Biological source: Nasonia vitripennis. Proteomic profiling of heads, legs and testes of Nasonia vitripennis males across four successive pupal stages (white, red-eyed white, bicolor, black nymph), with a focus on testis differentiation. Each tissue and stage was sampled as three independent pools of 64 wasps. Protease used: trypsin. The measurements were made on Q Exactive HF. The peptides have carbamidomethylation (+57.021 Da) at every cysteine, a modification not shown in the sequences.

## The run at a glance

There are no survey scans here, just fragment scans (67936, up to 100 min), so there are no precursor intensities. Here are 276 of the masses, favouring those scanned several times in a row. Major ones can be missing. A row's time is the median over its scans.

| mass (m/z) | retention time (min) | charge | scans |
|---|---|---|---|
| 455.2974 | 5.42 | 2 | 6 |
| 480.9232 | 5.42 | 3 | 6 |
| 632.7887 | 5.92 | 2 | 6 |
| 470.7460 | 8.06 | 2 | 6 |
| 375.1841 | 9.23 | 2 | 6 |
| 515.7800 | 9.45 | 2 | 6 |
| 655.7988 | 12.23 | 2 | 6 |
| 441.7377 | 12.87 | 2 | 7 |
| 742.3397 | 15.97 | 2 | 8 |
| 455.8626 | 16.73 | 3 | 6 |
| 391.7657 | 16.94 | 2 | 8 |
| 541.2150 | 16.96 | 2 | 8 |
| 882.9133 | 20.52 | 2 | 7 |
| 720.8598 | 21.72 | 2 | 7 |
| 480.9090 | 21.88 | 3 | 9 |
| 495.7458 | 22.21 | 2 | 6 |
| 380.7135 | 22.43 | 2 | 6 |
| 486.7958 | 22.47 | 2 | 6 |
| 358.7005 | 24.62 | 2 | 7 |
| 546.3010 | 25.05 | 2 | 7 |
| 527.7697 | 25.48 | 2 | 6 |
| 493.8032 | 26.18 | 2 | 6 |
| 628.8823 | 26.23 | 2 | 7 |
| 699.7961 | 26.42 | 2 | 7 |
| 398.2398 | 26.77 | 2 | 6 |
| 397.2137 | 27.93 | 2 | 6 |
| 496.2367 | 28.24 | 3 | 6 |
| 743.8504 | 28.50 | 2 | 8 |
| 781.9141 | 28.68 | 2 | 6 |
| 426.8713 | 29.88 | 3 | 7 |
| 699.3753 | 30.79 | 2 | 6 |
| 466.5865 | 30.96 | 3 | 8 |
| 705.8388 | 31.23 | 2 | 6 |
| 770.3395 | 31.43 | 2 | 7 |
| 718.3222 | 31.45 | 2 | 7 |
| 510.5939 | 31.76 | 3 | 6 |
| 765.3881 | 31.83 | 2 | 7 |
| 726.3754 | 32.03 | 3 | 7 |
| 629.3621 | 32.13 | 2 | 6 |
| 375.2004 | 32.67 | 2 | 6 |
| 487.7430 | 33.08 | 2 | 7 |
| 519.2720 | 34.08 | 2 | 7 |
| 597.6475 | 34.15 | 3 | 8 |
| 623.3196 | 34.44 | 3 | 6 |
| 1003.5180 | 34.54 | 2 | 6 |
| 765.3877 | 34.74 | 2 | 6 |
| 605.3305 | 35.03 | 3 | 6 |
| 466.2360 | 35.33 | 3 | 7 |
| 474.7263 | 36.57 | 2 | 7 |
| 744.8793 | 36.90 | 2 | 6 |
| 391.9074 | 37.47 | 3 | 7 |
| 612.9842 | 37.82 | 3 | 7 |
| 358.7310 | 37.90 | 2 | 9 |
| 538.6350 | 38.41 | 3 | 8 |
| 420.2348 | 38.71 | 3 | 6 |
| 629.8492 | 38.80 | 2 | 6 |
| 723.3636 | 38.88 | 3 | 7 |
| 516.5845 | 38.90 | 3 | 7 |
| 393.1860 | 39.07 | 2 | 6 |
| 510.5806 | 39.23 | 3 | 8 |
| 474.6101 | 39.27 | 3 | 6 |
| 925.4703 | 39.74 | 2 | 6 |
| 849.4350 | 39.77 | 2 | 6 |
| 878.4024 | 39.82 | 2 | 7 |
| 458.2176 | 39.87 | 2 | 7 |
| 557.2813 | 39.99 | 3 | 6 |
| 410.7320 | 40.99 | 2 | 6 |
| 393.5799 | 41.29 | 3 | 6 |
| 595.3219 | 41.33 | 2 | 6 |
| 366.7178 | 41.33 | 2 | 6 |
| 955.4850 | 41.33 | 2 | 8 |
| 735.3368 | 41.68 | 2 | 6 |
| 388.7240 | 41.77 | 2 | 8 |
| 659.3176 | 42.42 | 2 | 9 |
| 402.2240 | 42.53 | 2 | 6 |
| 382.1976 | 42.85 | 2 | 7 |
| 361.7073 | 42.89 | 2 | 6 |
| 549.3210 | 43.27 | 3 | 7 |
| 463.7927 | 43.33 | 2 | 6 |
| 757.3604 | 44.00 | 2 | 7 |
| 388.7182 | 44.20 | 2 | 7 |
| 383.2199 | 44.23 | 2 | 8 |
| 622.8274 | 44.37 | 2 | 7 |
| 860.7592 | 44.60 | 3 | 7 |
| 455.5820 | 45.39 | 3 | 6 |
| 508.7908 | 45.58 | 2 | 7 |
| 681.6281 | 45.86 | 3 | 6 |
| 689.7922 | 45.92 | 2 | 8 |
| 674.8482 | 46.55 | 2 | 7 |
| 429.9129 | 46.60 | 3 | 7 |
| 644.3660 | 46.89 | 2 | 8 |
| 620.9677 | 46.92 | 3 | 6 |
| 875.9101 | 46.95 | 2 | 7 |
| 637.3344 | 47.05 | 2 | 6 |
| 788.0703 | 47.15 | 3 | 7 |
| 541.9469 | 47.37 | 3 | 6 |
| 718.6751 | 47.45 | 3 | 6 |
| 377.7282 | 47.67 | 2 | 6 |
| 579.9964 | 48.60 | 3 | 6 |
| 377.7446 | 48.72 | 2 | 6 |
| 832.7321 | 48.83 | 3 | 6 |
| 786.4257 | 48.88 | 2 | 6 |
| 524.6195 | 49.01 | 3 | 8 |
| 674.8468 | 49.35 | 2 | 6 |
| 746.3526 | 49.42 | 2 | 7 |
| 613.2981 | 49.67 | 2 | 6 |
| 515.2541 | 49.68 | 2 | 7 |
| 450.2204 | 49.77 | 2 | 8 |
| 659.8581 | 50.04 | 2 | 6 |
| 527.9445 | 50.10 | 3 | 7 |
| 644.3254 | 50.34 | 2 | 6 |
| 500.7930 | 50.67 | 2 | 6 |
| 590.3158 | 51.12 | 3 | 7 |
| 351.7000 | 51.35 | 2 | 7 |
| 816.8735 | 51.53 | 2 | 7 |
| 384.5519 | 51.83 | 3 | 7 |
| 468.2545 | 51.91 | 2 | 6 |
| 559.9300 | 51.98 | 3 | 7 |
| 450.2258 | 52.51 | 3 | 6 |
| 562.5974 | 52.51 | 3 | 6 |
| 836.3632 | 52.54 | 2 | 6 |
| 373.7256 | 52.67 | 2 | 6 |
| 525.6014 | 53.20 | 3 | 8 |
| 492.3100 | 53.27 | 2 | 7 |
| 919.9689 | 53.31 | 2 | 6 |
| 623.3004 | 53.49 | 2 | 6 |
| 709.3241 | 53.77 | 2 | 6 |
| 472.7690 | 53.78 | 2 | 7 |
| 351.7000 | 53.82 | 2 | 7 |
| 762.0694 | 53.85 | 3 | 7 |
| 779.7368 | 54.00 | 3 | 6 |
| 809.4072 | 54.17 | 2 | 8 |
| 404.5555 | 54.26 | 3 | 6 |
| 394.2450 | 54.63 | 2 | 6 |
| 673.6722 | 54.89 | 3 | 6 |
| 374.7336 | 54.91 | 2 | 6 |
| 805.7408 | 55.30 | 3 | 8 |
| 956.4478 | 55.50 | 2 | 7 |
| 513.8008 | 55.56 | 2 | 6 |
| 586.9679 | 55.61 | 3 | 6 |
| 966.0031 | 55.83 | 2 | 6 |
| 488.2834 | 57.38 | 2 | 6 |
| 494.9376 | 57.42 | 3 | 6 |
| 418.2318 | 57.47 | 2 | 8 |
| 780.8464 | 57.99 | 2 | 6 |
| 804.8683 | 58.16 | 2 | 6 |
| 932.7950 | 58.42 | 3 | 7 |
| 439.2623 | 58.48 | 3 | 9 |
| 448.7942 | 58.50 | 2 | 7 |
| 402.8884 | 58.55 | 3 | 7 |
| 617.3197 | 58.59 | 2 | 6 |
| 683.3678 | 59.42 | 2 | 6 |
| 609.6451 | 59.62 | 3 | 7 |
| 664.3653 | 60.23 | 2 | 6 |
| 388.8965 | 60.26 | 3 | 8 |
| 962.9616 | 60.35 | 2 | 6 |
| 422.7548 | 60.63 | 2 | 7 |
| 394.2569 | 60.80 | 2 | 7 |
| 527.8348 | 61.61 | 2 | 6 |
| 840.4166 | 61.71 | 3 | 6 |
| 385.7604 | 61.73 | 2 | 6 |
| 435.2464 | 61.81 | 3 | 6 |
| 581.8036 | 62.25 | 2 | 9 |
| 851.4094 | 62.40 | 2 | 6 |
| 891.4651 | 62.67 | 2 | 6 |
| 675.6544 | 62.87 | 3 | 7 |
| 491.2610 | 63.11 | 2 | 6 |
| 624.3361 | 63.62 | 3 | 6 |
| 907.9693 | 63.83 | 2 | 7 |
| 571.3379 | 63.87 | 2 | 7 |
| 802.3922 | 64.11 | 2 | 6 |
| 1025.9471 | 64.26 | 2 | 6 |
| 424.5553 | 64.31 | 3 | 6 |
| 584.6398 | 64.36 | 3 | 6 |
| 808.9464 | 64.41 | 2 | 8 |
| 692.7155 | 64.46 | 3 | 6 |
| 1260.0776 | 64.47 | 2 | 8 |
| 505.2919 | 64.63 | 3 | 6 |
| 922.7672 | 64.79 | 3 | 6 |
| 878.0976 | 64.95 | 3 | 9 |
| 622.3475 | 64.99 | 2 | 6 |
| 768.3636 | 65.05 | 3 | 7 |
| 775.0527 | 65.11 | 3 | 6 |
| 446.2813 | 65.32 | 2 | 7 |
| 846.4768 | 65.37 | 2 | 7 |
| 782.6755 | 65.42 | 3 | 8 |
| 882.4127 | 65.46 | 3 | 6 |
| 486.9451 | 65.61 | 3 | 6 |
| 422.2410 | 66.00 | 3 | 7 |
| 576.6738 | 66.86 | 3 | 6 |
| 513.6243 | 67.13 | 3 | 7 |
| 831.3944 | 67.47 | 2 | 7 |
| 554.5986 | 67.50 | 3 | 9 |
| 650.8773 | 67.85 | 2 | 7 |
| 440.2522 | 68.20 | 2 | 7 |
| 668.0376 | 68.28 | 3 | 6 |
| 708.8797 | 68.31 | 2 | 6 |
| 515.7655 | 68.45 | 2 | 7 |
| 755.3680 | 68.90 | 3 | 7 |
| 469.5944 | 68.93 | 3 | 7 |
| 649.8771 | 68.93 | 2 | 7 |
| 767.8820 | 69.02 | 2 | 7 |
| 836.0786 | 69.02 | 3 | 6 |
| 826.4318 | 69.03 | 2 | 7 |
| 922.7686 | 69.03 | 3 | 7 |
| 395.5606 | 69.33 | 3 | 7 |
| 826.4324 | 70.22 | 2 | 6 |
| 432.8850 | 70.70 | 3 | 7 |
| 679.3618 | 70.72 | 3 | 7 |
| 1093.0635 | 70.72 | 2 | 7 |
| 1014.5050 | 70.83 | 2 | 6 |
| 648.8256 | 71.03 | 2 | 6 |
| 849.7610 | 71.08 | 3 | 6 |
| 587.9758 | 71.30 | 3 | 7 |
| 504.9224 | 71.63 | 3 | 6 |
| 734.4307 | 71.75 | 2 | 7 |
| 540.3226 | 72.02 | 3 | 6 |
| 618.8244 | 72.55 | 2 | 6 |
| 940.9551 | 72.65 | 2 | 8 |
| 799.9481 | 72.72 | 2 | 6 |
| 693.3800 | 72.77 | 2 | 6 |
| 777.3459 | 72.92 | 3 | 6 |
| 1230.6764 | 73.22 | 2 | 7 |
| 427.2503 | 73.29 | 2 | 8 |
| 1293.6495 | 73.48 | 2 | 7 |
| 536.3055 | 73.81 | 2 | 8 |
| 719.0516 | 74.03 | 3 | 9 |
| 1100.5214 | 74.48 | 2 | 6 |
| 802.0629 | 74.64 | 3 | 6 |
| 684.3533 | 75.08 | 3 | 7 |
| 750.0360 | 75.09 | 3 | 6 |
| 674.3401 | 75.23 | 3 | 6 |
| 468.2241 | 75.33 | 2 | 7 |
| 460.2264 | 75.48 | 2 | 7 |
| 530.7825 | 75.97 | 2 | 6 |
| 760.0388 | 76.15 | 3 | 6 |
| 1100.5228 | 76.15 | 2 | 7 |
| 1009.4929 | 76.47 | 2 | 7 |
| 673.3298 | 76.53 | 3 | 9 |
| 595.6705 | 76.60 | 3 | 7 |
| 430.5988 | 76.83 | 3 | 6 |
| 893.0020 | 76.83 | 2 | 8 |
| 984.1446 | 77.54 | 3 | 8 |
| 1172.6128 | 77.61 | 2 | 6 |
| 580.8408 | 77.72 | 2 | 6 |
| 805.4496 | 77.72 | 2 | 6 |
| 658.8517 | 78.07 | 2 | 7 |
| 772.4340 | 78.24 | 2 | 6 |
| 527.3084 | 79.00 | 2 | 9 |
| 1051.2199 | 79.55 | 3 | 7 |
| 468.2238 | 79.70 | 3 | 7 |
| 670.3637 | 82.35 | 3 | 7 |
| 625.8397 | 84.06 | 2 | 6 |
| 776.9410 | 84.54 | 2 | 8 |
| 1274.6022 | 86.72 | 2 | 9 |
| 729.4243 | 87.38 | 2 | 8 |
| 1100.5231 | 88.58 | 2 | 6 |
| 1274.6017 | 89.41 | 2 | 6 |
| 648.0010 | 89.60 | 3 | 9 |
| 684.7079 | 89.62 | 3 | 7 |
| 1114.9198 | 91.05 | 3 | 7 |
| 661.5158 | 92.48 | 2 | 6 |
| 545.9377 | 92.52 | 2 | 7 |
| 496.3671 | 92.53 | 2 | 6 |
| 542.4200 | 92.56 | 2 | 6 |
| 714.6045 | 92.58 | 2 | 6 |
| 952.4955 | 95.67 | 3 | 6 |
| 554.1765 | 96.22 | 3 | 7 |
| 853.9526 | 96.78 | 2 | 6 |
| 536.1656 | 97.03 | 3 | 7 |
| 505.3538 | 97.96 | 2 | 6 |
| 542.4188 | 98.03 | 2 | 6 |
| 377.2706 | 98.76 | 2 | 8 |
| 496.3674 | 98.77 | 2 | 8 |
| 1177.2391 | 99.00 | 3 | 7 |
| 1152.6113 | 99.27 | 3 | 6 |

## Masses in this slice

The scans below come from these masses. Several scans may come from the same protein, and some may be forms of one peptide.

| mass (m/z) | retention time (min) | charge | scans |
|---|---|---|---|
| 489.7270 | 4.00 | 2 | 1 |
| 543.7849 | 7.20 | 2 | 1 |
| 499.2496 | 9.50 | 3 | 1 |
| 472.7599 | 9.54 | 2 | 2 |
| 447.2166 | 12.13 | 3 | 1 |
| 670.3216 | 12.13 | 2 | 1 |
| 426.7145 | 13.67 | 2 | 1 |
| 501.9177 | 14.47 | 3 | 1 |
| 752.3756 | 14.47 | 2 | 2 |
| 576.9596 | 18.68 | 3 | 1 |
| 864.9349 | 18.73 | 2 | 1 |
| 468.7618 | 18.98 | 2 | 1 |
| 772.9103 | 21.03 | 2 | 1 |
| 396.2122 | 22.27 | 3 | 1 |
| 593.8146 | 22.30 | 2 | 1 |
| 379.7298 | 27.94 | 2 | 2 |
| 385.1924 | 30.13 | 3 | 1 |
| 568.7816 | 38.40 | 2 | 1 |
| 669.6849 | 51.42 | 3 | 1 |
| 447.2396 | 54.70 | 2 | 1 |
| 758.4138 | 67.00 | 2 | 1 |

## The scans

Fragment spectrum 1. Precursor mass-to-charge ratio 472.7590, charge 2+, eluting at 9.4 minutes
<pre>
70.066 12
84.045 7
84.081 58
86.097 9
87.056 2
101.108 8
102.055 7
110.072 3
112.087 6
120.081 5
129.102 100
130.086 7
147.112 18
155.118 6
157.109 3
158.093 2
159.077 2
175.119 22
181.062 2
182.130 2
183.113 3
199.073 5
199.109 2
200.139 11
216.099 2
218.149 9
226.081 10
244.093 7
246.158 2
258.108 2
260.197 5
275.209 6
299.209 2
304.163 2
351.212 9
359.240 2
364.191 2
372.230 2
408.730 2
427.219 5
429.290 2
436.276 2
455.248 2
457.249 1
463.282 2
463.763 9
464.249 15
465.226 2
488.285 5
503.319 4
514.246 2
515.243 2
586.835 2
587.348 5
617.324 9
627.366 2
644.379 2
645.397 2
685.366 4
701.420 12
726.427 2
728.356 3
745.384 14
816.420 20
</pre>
Sequences that fit:
* KAQEELAR	highly likely, 90%
Protein: Trichohyalin (100123358, A0A7M7IVG6)
Fragment matches: 84.045 immonium E-H2O; 84.081 immonium K-NH3; 86.097 immonium L/I; 101.108 a1; 102.055 immonium E; 112.087 immonium R-NH3; 157.109 y1-H2O; 158.093 y1-NH3; 175.119 y1; 182.130 b2-H2O; 183.113 b2-NH3; 200.139 b2; 246.158 y2; 359.240 y3; 364.191 y6-H2O++; 464.249 precursor-NH3++; 488.285 y4; 617.324 y5; 728.356 y6-NH3; 745.384 y6; 816.420 y7

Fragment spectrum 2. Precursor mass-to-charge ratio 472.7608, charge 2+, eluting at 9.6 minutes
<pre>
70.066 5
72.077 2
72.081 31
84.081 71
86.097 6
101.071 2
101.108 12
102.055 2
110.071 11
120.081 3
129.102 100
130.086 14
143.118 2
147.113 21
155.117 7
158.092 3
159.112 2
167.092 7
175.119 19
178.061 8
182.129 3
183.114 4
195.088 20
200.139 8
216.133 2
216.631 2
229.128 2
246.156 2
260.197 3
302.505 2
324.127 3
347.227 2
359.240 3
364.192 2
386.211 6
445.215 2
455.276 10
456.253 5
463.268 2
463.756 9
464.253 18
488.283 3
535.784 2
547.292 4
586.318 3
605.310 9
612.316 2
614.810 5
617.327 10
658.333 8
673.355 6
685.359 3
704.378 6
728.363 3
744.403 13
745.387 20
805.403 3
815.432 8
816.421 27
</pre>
Same precursor as scan 1 and at about the same time. Shared peaks include that scan's b2, y1, y2, y3, y4, y5, y6 and y7.
Sequences that fit:
* KAQEELAR	almost certain, 99%
Protein: Trichohyalin (100123358, A0A7M7IVG6)
Fragment matches: 84.081 immonium K-NH3; 86.097 immonium L/I; 101.071 immonium Q; 101.108 a1; 102.055 immonium E; 158.092 y1-NH3; 175.119 y1; 182.129 b2-H2O; 183.114 b2-NH3; 200.139 b2; 229.128 b4++; 246.156 y2; 359.240 y3; 364.192 y6-H2O++; 463.756 precursor-H2O++; 464.253 precursor-NH3++; 488.283 y4; 617.327 y5; 728.363 y6-NH3; 745.387 y6; 816.421 y7

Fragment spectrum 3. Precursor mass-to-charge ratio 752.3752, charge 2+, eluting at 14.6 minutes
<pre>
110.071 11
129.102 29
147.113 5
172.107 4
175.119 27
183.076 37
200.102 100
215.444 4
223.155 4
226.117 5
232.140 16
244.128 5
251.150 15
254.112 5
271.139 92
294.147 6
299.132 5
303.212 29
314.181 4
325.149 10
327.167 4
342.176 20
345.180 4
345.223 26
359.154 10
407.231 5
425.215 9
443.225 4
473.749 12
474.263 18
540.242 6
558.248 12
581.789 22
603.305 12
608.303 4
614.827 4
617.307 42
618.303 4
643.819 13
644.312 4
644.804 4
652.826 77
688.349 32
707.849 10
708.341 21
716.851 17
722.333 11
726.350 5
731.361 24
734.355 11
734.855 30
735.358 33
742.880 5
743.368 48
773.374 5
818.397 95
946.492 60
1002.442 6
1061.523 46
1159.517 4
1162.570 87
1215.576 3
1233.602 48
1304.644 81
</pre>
Sequences that fit:
* AQAATDKSQEELGR	almost certain, 99%
Protein: Trichohyalin (100123358, A0A7M7IVG6)
Fragment matches: 172.107 a2; 175.119 y1; 183.076 b2-NH3; 200.102 b2; 232.140 y2; 244.128 internal DK; 254.112 b3-NH3; 271.139 b3; 314.181 a4; 325.149 b4-NH3; 342.176 b4; 345.223 y3; 359.154 internal AATD; 425.215 b5-H2O; 443.225 b5; 473.749 y8++; 474.263 y4; 540.242 b6-H2O; 558.248 b6; 581.789 y10++; 603.305 y5; 608.303 y11-H2O++; 617.307 y11++; 643.819 y12-H2O++; 644.312 y12-NH3++; 652.826 y12++; 707.849 y13-H2O++; 708.341 y13-NH3++; 716.851 y13++; 731.361 y6; 743.368 precursor-H2O++; 773.374 b8; 818.397 y7; 946.492 y8; 1061.523 y9; 1159.517 b11; 1162.570 y10; 1215.576 y11-H2O; 1233.602 y11; 1304.644 y12

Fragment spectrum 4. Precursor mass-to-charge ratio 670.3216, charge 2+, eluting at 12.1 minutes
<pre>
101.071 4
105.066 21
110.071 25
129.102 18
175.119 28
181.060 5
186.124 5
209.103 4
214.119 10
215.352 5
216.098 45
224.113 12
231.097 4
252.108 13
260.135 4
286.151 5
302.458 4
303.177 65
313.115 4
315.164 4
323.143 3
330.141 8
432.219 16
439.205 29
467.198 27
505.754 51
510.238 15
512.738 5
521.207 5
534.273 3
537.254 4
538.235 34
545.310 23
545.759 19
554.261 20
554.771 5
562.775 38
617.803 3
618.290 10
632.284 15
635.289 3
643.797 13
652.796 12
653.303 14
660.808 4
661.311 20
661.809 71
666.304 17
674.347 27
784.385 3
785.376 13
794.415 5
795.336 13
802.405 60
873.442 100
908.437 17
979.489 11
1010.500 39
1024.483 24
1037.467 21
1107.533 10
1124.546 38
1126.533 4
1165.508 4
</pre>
Sequences that fit:
* SQNHAQELEQR	almost certain, 99%
Protein: Trichohyalin (100123358, A0A7M7IVG6)
Fragment matches: 101.071 immonium Q; 110.071 immonium H; 175.119 y1; 209.103 internal HA; 216.098 b2; 224.113 internal NH-CO; 252.108 internal NH; 286.151 y2-NH3; 303.177 y2; 313.115 b3-NH3; 323.143 internal NHA; 330.141 b3; 432.219 y3; 439.205 a4; 467.198 b4; 505.754 y8++; 510.238 a5; 521.207 b5-NH3; 538.235 b5; 554.261 y9-NH3++; 562.775 y9++; 617.803 y10-H2O++; 618.290 y10-NH3++; 661.311 precursor-H2O++; 661.809 precursor-NH3++; 674.347 y5; 785.376 y6-NH3; 795.336 b7; 802.405 y6; 873.442 y7; 1010.500 y8; 1037.467 b9; 1124.546 y9

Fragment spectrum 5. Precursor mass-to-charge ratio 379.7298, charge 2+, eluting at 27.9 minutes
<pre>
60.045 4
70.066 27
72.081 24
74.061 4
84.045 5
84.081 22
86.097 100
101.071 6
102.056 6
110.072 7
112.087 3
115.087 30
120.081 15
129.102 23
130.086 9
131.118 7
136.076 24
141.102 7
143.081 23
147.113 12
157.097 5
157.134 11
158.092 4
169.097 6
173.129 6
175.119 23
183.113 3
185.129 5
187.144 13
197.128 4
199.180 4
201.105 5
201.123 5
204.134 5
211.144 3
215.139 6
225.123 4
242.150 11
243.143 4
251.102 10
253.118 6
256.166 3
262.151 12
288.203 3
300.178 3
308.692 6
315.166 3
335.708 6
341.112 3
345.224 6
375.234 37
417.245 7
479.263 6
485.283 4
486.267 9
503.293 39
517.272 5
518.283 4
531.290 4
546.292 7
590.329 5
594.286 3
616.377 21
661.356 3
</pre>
Sequences that fit:
* AALQLSR	almost certain, 99%
Protein: Trichohyalin (100123358, A0A7M7IVG6)
Fragment matches: 60.045 immonium S; 84.045 immonium Q-NH3; 86.097 immonium L/I; 101.071 immonium Q; 112.087 immonium R-NH3; 115.087 a2; 143.081 b2; 157.134 internal AL-CO; 158.092 y1-NH3; 173.129 internal LS-CO; 175.119 y1; 183.113 internal LS-H2O; 185.129 internal AL; 201.123 internal LS; 242.150 internal LQ; 243.143 y4-H2O++; 256.166 b3; 262.151 y2; 300.178 y5-NH3++; 308.692 y5++; 375.234 y3; 485.283 y4-H2O; 486.267 y4-NH3; 503.293 y4; 616.377 y5

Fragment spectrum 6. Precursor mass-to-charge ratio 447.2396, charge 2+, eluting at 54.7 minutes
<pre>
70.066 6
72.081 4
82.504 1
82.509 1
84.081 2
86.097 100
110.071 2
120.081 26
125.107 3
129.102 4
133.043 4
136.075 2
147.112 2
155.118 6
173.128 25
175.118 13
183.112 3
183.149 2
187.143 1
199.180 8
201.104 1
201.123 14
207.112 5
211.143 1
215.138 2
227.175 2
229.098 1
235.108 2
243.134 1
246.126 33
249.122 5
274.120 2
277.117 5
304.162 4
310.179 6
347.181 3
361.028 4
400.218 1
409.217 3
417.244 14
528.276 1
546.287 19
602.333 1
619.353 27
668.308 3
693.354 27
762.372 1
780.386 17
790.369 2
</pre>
Sequences that fit:
* LSFELER	almost certain, 99%
Protein: Trichohyalin (100123358, A0A7M7IVG6)
Fragment matches: 86.097 immonium L/I; 120.081 immonium F; 173.128 a2; 175.118 y1; 183.112 b2-H2O; 201.123 b2; 207.112 internal SF-CO; 215.138 internal EL-CO; 235.108 internal SF; 243.134 internal EL; 249.122 internal FE-CO; 277.117 internal FE; 304.162 y2; 347.181 y5++; 400.218 y3-NH3; 417.244 y3; 528.276 y4-H2O; 546.287 y4; 693.354 y5; 762.372 y6-H2O; 780.386 y6

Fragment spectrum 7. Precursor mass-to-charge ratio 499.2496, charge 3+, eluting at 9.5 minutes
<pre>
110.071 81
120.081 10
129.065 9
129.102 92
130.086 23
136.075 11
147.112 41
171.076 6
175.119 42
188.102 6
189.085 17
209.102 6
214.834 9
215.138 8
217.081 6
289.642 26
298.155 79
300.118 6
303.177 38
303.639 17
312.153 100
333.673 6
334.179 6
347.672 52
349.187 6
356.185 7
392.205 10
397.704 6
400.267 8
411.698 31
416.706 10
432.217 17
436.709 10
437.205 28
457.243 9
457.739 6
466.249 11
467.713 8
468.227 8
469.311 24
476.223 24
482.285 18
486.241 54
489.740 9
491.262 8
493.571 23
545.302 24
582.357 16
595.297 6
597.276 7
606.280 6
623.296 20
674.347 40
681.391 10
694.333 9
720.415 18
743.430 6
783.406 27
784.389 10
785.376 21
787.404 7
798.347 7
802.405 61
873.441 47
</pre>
Against scan 4, the neutral mass is about 156.10 Da heavier. Recurring here: scan 4's y1, y2, y3, y5, y6 and y7. Moved by the same mass: that scan's b3 to 486.241 (b4 here), b4 to 623.296 (b5 here), b5 to 694.333 (b6 here).
Sequences that fit:
* RSQNHAQELEQR	almost certain, 99%
Protein: Trichohyalin (100123358, A0A7M7IVG6)
Fragment matches: 110.071 immonium H; 175.119 y1; 209.102 internal HA; 303.177 y2; 303.639 b5-NH3++; 312.153 b5++; 347.672 b6++; 411.698 b7++; 432.217 y3; 467.713 b8-NH3++; 468.227 b4-H2O; 476.223 b8++; 486.241 b4; 493.571 precursor-NH3+++; 545.302 y4; 606.280 b5-NH3; 623.296 b5; 674.347 y5; 694.333 b6; 784.389 y6-H2O; 785.376 y6-NH3; 802.405 y6; 873.441 y7

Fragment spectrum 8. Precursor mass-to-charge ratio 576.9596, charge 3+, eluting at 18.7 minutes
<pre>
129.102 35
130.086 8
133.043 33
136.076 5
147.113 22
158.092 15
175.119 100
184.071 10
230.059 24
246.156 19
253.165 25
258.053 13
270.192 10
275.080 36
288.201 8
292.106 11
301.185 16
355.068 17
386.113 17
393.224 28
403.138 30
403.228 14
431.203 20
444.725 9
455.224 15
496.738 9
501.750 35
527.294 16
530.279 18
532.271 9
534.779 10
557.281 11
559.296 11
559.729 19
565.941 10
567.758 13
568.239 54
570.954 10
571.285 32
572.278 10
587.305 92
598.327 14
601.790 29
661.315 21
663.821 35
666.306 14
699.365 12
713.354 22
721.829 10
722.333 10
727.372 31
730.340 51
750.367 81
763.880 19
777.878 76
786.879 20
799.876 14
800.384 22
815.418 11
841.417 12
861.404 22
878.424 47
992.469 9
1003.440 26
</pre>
Sequences that fit:
* LRQEAENAREEVER	almost certain, 99%
Protein: Trichohyalin (100123358, A0A7M7IVG6)
Fragment matches: 158.092 y1-NH3; 175.119 y1; 253.165 b2-NH3; 270.192 b2; 403.228 y3; 444.725 y7++; 501.750 y8++; 527.294 b4; 532.271 y4; 534.779 b9++; 570.954 precursor-H2O+++; 571.285 precursor-NH3+++; 598.327 b5; 601.790 y10++; 661.315 y5; 663.821 b11++; 666.306 y11++; 713.354 b12++; 721.829 y12-NH3++; 722.333 y12-NH3++ isotope; 727.372 b6; 730.340 y12++; 777.878 b13++; 799.876 y13-NH3++; 800.384 y6-NH3; 841.417 b7
Looks chimeric with: CNQYGHFAR/2 at m/z 576.75, with 246.156 y2; 275.080 b2; 393.224 y3; 403.138 b3; 530.279 y4; 587.305 y5; 750.367 y6; 878.424 y7; 992.469 y8

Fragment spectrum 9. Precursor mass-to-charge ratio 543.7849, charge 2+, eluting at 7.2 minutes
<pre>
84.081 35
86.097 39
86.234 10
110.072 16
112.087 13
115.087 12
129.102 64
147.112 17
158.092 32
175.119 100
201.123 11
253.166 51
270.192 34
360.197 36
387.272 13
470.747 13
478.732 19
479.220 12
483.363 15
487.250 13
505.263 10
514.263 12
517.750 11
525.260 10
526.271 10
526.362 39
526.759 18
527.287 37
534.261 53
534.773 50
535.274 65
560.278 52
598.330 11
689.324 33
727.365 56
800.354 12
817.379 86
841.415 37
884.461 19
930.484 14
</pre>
Compared with scan 8, the neutral mass is about 642.30 Da lighter. The peaks in common include scan 8's b2, b4, b5, b6, b7 and y1.
Sequences that fit:
* LRQEAENAR	almost certain, 99%
Protein: Trichohyalin (100123358, A0A7M7IVG6)
Fragment matches: 86.097 immonium L/I; 112.087 immonium R-NH3; 158.092 y1-NH3; 175.119 y1; 253.166 b2-NH3; 270.192 b2; 360.197 y3; 478.732 y8-NH3++; 527.287 b4; 535.274 precursor-NH3++; 560.278 y5; 598.330 b5; 689.324 y6; 727.365 b6; 800.354 y7-NH3; 817.379 y7; 841.415 b7

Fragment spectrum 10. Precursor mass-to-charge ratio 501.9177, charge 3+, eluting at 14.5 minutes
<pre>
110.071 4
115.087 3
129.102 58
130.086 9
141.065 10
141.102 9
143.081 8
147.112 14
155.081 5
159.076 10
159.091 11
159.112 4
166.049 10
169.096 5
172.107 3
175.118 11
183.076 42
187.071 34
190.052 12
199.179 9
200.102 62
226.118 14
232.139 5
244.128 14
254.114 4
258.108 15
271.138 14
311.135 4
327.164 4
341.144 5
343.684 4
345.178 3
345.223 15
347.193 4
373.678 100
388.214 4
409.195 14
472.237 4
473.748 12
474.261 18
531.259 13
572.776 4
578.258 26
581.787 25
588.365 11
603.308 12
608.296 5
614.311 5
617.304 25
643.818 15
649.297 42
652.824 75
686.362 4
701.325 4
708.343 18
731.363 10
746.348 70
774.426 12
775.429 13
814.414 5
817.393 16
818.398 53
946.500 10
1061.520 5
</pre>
Same neutral mass as scan 3, at another charge and at about the same time. Recurring here: that scan's y6, y7, y8, y8++, y9, y10++, y11++ and y12++.
Sequences that fit:
* AQAATDKSQEELGR	almost certain, 99%
Protein: Trichohyalin (100123358, A0A7M7IVG6)
Fragment matches: 115.087 internal AA-CO; 143.081 internal AA; 172.107 a2; 175.118 y1; 183.076 b2-NH3; 200.102 b2; 232.139 y2; 244.128 internal DK; 254.114 b3-NH3; 258.108 internal QE; 271.138 b3; 327.164 internal TDK-H2O; 345.178 internal TDK; 345.223 y3; 473.748 y8++; 474.261 y4; 531.259 y9++; 572.776 y10-H2O++; 581.787 y10++; 603.308 y5; 608.296 y11-H2O++; 617.304 y11++; 643.818 y12-H2O++; 652.824 y12++; 708.343 y13-NH3++; 731.363 y6; 818.398 y7; 946.500 y8; 1061.520 y9

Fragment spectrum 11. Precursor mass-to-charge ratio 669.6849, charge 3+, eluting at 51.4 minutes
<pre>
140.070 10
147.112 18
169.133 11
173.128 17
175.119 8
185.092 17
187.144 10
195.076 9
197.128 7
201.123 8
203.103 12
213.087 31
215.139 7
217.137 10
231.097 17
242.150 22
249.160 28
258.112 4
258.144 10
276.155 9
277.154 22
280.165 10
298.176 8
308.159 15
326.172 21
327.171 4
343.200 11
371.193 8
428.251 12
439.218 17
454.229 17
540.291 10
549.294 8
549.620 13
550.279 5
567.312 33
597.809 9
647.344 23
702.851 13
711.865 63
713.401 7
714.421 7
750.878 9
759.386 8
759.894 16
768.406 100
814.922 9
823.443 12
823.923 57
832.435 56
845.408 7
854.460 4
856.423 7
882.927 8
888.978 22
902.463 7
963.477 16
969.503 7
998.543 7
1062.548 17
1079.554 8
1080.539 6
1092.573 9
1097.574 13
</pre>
Sequences that fit:
* ETIQLEVDRLQDKYEK	almost certain, 99%
Protein: Trichohyalin (100123358, A0A7M7IVG6)
Fragment matches: 147.112 y1; 187.144 internal TI-CO; 197.128 internal TI-H2O; 203.103 a2; 213.087 b2-H2O; 215.139 internal TI; 231.097 b2; 242.150 internal IQ; 258.144 y2-H2O; 276.155 y2; 326.172 b3-H2O; 371.193 internal QLE; 439.218 y3; 454.229 b4-H2O; 540.291 y8++; 567.312 y4; 597.809 y9++; 647.344 y10++; 711.865 y11++; 759.894 y12-NH3++; 768.406 y12++; 823.923 y13-NH3++; 832.435 y13++; 888.978 y14++; 1062.548 y8-NH3

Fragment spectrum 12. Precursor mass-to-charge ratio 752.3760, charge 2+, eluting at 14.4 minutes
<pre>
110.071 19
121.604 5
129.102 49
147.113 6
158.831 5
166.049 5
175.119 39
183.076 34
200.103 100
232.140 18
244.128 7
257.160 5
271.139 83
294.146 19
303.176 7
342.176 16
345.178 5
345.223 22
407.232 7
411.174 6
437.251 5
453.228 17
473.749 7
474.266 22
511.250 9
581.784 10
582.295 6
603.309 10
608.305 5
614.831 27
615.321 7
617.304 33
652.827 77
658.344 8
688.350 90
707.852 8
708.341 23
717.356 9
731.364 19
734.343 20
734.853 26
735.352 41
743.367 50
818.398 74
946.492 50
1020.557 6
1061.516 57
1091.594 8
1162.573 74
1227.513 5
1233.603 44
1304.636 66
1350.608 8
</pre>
The same precursor as scan 3 and at about the same time. The peaks in common include scan 3's y8++, y9, y10, y10++, y11, y11++, y12 and y12++.
Sequences that fit:
* AQAATDKSQEELGR	almost certain, 99%
Protein: Trichohyalin (100123358, A0A7M7IVG6)
Fragment matches: 175.119 y1; 183.076 b2-NH3; 200.103 b2; 232.140 y2; 244.128 internal DK; 271.139 b3; 342.176 b4; 345.178 internal TDK; 345.223 y3; 473.749 y8++; 474.266 y4; 581.784 y10++; 603.309 y5; 608.305 y11-H2O++; 617.304 y11++; 652.827 y12++; 707.852 y13-H2O++; 708.341 y13-NH3++; 731.364 y6; 743.367 precursor-H2O++; 818.398 y7; 946.492 y8; 1061.516 y9; 1162.573 y10; 1233.603 y11; 1304.636 y12

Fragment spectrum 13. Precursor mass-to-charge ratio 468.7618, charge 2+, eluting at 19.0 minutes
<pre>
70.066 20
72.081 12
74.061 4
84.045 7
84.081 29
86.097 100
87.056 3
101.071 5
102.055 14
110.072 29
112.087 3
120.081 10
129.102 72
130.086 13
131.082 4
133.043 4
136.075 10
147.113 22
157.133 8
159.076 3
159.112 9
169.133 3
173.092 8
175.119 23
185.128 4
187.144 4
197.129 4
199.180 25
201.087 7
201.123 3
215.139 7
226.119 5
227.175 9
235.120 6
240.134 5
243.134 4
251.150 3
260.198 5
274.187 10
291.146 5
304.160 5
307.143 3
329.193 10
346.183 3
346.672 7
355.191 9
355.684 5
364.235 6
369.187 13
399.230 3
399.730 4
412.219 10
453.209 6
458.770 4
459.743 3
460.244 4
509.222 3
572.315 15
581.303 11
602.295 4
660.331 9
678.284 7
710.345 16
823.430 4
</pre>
Sequences that fit:
* ILEKYDR	almost certain, 98%
Protein: Trichohyalin (100123358, A0A7M7IVG6)
Fragment matches: 84.045 immonium E-H2O; 84.081 immonium K-NH3; 86.097 immonium L/I; 102.055 immonium E; 112.087 immonium R-NH3; 136.075 immonium Y; 175.119 y1; 199.180 a2; 227.175 b2; 346.672 y5-H2O++; 412.219 y6++; 453.209 y3; 460.244 precursor-NH3++; 581.303 y4; 710.345 y5; 823.430 y6

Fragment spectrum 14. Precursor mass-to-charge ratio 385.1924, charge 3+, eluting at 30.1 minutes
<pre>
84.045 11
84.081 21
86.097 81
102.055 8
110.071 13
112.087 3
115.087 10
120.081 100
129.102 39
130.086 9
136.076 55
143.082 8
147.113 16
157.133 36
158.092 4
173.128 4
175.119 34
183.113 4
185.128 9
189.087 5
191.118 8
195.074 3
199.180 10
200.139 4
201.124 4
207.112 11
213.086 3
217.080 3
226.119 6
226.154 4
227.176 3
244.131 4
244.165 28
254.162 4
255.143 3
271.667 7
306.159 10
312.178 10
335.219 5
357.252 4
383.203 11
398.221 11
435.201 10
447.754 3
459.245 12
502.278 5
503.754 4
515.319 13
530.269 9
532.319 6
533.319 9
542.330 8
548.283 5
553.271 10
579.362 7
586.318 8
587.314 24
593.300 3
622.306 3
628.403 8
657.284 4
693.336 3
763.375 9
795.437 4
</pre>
Sequences that fit:
* FDKSQIEMR	almost certain, 99%
Protein: Trichohyalin (100123358, A0A7M7IVG6)
Fragment matches: 84.045 immonium E-H2O; 84.081 immonium K-NH3; 86.097 immonium L/I; 102.055 immonium E; 112.087 immonium R-NH3; 120.081 immonium F; 158.092 y1-NH3; 175.119 y1; 306.159 y2; 435.201 y3; 503.754 y8++; 548.283 y4; 763.375 y6
Looks chimeric with: RPEFYFHR/3 at m/z 384.53, with 254.162 b2; 312.178 y2; 383.203 b3; 459.245 y3; 530.269 b4; 622.306 y4; 693.336 b5

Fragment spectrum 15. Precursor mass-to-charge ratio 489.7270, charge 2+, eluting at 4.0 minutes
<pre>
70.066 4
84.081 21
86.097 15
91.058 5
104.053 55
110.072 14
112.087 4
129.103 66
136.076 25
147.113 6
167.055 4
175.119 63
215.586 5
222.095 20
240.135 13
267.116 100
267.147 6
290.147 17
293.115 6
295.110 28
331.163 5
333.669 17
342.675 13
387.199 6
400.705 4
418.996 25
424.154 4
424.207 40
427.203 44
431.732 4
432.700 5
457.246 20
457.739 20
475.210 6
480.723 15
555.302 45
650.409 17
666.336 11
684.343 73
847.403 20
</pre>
Sequences that fit:
* MYEKHDR	almost certain, 99%
Protein: Trichohyalin (100123358, A0A7M7IVG6)
Fragment matches: 84.081 immonium K-NH3; 104.053 immonium M; 110.072 immonium H; 112.087 immonium R-NH3; 136.076 immonium Y; 175.119 y1; 267.116 a2; 290.147 y2; 293.115 internal YE; 295.110 b2; 333.669 y5-H2O++; 342.675 y5++; 424.154 b3; 424.207 y6++; 427.203 y3; 480.723 precursor-H2O++; 555.302 y4; 666.336 y5-H2O; 684.343 y5; 847.403 y6

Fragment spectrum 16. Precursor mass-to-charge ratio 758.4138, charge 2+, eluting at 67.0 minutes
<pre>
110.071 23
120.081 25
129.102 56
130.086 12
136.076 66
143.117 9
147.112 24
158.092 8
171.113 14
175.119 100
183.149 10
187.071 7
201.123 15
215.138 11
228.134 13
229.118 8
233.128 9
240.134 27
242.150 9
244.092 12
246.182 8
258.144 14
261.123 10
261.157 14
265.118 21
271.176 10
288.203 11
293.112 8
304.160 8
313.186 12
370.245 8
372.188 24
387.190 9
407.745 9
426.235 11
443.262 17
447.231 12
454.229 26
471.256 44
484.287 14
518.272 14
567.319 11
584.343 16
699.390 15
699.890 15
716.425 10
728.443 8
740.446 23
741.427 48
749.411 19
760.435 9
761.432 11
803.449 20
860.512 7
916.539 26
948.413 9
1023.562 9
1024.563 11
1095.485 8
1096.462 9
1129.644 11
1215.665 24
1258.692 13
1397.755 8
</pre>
Sequences that fit:
* EKENVLSELDLVK	almost certain, 99%
Protein: Trichohyalin (100123358, A0A7M7IVG6)
Fragment matches: 129.102 y1-H2O; 130.086 y1-NH3; 147.112 y1; 240.134 b2-H2O; 246.182 y2; 258.144 b2; 387.190 b3; 699.390 y6-NH3; 716.425 y6; 749.411 precursor-H2O++; 803.449 y7; 916.539 y8; 1129.644 y10; 1258.692 y11

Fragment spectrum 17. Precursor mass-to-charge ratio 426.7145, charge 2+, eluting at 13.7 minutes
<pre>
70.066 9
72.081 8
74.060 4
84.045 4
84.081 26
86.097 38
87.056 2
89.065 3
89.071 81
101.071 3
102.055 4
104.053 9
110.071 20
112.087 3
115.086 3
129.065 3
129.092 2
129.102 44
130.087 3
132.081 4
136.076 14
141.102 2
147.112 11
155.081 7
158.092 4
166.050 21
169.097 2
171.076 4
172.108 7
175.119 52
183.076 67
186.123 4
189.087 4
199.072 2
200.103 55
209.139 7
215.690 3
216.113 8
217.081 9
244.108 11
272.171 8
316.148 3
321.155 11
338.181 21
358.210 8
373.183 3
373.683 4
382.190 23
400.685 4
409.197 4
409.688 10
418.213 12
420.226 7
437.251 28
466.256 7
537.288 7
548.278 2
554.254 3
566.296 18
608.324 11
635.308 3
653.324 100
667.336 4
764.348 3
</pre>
Sequences that fit:
* AQSEVYR	almost certain, 99%
Protein: Trichohyalin (100123358, A0A7M7IVG6)
Fragment matches: 72.081 immonium V; 84.045 immonium E-H2O; 101.071 immonium Q; 102.055 immonium E; 112.087 immonium R-NH3; 136.076 immonium Y; 158.092 y1-NH3; 172.108 a2; 175.119 y1; 183.076 b2-NH3; 189.087 internal SE-CO; 199.072 internal SE-H2O; 200.103 b2; 217.081 internal SE; 316.148 internal SEV; 321.155 y2-NH3; 338.181 y2; 382.190 y6-H2O++; 420.226 y3-NH3; 437.251 y3; 548.278 y4-H2O; 566.296 y4; 635.308 y5-H2O; 653.324 y5

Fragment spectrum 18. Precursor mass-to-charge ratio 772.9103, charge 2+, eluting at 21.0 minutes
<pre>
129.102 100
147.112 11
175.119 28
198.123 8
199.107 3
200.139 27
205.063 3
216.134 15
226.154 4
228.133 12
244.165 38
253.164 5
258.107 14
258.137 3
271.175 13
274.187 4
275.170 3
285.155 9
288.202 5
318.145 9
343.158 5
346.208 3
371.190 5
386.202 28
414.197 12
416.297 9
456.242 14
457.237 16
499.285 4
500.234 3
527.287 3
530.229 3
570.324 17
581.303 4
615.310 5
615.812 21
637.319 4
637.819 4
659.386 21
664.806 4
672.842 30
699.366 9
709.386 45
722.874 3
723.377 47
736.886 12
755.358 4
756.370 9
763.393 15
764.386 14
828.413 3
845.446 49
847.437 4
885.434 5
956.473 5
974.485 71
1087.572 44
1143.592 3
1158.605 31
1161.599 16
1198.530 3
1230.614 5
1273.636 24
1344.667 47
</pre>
Sequences that fit:
* AKADALEADNEKLR selected as M+1	almost certain, 99%
Protein: Trichohyalin (100123358, A0A7M7IVG6)
Fragment matches: 175.119 y1; 200.139 b2; 253.164 b3-H2O; 258.107 internal ADA; 271.175 b3; 288.202 y2; 371.190 internal ADAL; 386.202 b4; 416.297 y3; 457.237 b5; 500.234 b10++; 570.324 b6; 637.319 y11++; 637.819 y11++ isotope; 659.386 y5; 672.842 y12++; 699.366 b7; 736.886 y13++; 763.393 precursor-H2O++; 828.413 y7-NH3; 845.446 y7; 885.434 b9; 956.473 y8-H2O; 974.485 y8; 1087.572 y9; 1158.605 y10; 1273.636 y11; 1344.667 y12

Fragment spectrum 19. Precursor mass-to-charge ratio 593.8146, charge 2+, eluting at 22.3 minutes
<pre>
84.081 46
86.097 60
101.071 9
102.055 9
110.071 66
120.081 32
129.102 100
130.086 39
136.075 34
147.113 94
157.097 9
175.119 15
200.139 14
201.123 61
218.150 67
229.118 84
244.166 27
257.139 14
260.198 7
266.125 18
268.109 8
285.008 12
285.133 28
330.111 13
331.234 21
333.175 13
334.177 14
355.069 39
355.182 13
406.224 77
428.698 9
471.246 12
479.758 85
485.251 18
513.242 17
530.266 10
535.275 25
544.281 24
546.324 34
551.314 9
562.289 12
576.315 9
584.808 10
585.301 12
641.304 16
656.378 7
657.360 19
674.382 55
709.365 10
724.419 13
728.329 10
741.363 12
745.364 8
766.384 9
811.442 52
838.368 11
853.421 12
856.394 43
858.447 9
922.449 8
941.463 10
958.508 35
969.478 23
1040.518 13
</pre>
Sequences that fit:
* VEFHQSQIAK	almost certain, 99%
Protein: Trichohyalin (100123358, A0A7M7IVG6)
Fragment matches: 84.081 immonium K-NH3; 86.097 immonium L/I; 101.071 immonium Q; 102.055 immonium E; 110.071 immonium H; 120.081 immonium F; 129.102 y1-H2O; 130.086 y1-NH3; 147.113 y1; 200.139 y2-H2O; 201.123 a2; 218.150 y2; 229.118 b2; 257.139 internal FH-CO; 266.125 internal HQ; 285.133 internal FH; 331.234 y3; 406.224 y7++; 428.698 b7++; 471.246 y8-NH3++; 479.758 y8++; 485.251 a4; 513.242 b4; 535.275 y9-H2O++; 544.281 y9++; 546.324 y5; 584.808 precursor-H2O++; 585.301 precursor-NH3++; 641.304 b5; 656.378 y6-H2O; 657.360 y6-NH3; 674.382 y6; 728.329 b6; 811.442 y7; 856.394 b7; 958.508 y8; 969.478 b8; 1040.518 b9

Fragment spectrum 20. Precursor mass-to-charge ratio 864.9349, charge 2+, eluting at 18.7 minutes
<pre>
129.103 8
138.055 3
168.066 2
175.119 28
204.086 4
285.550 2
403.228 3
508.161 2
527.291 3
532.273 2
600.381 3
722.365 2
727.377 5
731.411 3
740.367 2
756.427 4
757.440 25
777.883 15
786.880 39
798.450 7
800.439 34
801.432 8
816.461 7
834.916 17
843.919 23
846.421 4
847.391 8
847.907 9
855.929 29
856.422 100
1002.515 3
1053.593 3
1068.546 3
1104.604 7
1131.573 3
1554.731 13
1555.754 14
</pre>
The same neutral mass as scan 8, at another charge and at about the same time. Shared peaks include that scan's b4, b6, b13++, y1, y3 and y4.
Sequences that fit:
* LRQEAENAREEVER	highly likely, 90%
Protein: Trichohyalin (100123358, A0A7M7IVG6)
Fragment matches: 175.119 y1; 403.228 y3; 527.291 b4; 532.273 y4; 727.377 b6; 777.883 b13++; 855.929 precursor-H2O++; 856.422 precursor-NH3++; 1002.515 y8; 1068.546 b9; 1554.731 b13

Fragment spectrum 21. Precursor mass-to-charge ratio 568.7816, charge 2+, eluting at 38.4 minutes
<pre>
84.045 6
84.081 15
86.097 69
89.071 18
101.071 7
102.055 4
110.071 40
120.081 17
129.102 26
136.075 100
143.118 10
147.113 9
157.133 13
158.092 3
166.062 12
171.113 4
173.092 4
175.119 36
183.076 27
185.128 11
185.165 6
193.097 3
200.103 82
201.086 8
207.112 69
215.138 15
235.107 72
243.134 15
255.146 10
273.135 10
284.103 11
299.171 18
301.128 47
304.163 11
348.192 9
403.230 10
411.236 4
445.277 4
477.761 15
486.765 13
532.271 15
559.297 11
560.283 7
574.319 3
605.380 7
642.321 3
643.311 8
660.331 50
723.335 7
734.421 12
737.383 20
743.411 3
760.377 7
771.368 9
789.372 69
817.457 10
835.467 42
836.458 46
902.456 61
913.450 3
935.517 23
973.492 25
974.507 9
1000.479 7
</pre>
Sequences that fit:
* YALEQEVER	almost certain, 99%
Protein: Trichohyalin (100123358, A0A7M7IVG6)
Fragment matches: 84.045 immonium E-H2O; 86.097 immonium L/I; 101.071 immonium Q; 102.055 immonium E; 136.075 immonium Y; 157.133 internal AL-CO; 158.092 y1-NH3; 175.119 y1; 185.128 internal AL; 207.112 a2; 215.138 internal LE-CO; 235.107 b2; 243.134 internal LE; 304.163 y2; 348.192 b3; 403.230 y3; 532.271 y4; 642.321 y5-H2O; 660.331 y5; 771.368 y6-H2O; 789.372 y6; 902.456 y7; 973.492 y8
Looks chimeric with: AQVVYENLAK/2 at m/z 567.81, with 147.113 y1; 200.103 b2; 299.171 b3; 445.277 y4; 574.319 y5; 737.383 y6; 935.517 y8

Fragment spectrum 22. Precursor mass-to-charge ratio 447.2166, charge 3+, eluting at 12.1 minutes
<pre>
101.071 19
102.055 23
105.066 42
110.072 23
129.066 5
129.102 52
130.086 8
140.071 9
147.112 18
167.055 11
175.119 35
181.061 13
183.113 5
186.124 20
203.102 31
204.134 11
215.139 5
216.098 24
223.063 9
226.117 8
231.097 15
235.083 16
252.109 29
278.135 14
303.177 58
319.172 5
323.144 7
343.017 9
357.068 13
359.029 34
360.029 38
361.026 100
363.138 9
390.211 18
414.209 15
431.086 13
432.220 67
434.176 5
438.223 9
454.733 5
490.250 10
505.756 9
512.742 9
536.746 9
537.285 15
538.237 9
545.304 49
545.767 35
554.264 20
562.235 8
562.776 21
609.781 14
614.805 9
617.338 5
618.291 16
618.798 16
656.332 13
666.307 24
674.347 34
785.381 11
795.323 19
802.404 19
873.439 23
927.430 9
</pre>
Same neutral mass as scan 4, at another charge and at about the same time. Shared peaks include scan 4's y1, y2, y3, y5, y6, y7, y8++ and y9++.
Sequences that fit:
* SQNHAQELEQR	almost certain, 99%
Protein: Trichohyalin (100123358, A0A7M7IVG6)
Fragment matches: 101.071 immonium Q; 102.055 immonium E; 110.072 immonium H; 175.119 y1; 216.098 b2; 303.177 y2; 323.144 internal NHA; 414.209 y3-H2O; 432.220 y3; 505.756 y8++; 538.237 b5; 545.304 y4; 554.264 y9-NH3++; 562.776 y9++; 618.291 y10-NH3++; 618.798 y10-NH3++ isotope; 656.332 y5-H2O; 674.347 y5; 785.381 y6-NH3; 802.404 y6; 873.439 y7

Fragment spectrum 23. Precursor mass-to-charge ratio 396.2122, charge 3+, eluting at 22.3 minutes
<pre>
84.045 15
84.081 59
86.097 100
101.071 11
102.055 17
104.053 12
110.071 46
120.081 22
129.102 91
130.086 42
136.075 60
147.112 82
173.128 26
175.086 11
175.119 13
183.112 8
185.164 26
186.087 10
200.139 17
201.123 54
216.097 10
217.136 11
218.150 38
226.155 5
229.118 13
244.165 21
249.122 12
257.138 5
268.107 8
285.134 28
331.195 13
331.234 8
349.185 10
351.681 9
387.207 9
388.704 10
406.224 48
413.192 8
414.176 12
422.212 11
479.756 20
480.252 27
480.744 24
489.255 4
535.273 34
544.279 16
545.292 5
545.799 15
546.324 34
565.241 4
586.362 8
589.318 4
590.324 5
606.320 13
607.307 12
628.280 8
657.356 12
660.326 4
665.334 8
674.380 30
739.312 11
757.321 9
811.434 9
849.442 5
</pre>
The same neutral mass as scan 19, in a different charge state and at about the same time. Recurring here: scan 19's y2, y3, y5, y6, y7, y7++, y8++ and y9++.
Sequences that fit:
* VEFHQSQIAK	almost certain, 99%
Protein: Trichohyalin (100123358, A0A7M7IVG6)
Fragment matches: 84.045 immonium E-H2O; 84.081 immonium K-NH3; 86.097 immonium L/I; 101.071 immonium Q; 102.055 immonium E; 110.071 immonium H; 120.081 immonium F; 129.102 y1-H2O; 130.086 y1-NH3; 147.112 y1; 200.139 y2-H2O; 201.123 a2; 216.097 internal QS; 218.150 y2; 229.118 b2; 257.138 internal FH-CO; 285.134 internal FH; 331.234 y3; 406.224 y7++; 413.192 internal FHQ; 414.176 internal EFH; 479.756 y8++; 535.273 y9-H2O++; 544.279 y9++; 546.324 y5; 657.356 y6-NH3; 674.380 y6; 811.434 y7

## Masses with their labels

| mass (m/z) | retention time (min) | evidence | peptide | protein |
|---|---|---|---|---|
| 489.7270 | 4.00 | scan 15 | MYEKHDR | Trichohyalin (A0A7M7IVG6) |
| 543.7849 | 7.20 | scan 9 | LRQEAENAR | Trichohyalin (A0A7M7IVG6) |
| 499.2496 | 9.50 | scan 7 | RSQNHAQELEQR | Trichohyalin (A0A7M7IVG6) |
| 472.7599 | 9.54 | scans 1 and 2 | KAQEELAR | Trichohyalin (A0A7M7IVG6) |
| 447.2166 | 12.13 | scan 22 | SQNHAQELEQR | Trichohyalin (A0A7M7IVG6) |
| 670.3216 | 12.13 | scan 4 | SQNHAQELEQR | Trichohyalin (A0A7M7IVG6) |
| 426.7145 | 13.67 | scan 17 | AQSEVYR | Trichohyalin (A0A7M7IVG6) |
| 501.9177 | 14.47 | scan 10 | AQAATDKSQEELGR | Trichohyalin (A0A7M7IVG6) |
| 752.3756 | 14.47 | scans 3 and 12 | AQAATDKSQEELGR | Trichohyalin (A0A7M7IVG6) |
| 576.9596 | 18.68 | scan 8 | LRQEAENAREEVER | Trichohyalin (A0A7M7IVG6) |
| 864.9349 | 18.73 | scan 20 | LRQEAENAREEVER | Trichohyalin (A0A7M7IVG6) |
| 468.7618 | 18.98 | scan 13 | ILEKYDR | Trichohyalin (A0A7M7IVG6) |
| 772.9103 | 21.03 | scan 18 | AKADALEADNEKLR selected as M+1 | Trichohyalin (A0A7M7IVG6) |
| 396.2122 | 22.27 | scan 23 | VEFHQSQIAK | Trichohyalin (A0A7M7IVG6) |
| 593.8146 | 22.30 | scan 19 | VEFHQSQIAK | Trichohyalin (A0A7M7IVG6) |
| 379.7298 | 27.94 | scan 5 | AALQLSR | Trichohyalin (A0A7M7IVG6) |
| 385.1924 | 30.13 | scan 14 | FDKSQIEMR | Trichohyalin (A0A7M7IVG6) |
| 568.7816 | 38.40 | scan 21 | YALEQEVER | Trichohyalin (A0A7M7IVG6) |
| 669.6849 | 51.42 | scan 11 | ETIQLEVDRLQDKYEK | Trichohyalin (A0A7M7IVG6) |
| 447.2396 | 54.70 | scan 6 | LSFELER | Trichohyalin (A0A7M7IVG6) |
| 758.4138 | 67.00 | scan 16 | EKENVLSELDLVK | Trichohyalin (A0A7M7IVG6) |

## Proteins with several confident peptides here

- Scans 1, 2, 3, 4, 5, 6, 7, 8, 9, 10, 11, 12, 13, 14, 15, 16, 17, 18, 19, 20, 21, 22 and 23: 17 peptides of Trichohyalin (100123358, A0A7M7IVG6). These scans cover residues 955-970, 996-1005, 1009-1021, 1076-1089, 1124-1131, 1139-1145, 1171-1179, 1195-1201, 1209-1222, 1230-1236, 1251-1264, 1324-1332, 1346-1357 and 1405-1418 of its 1961 residues.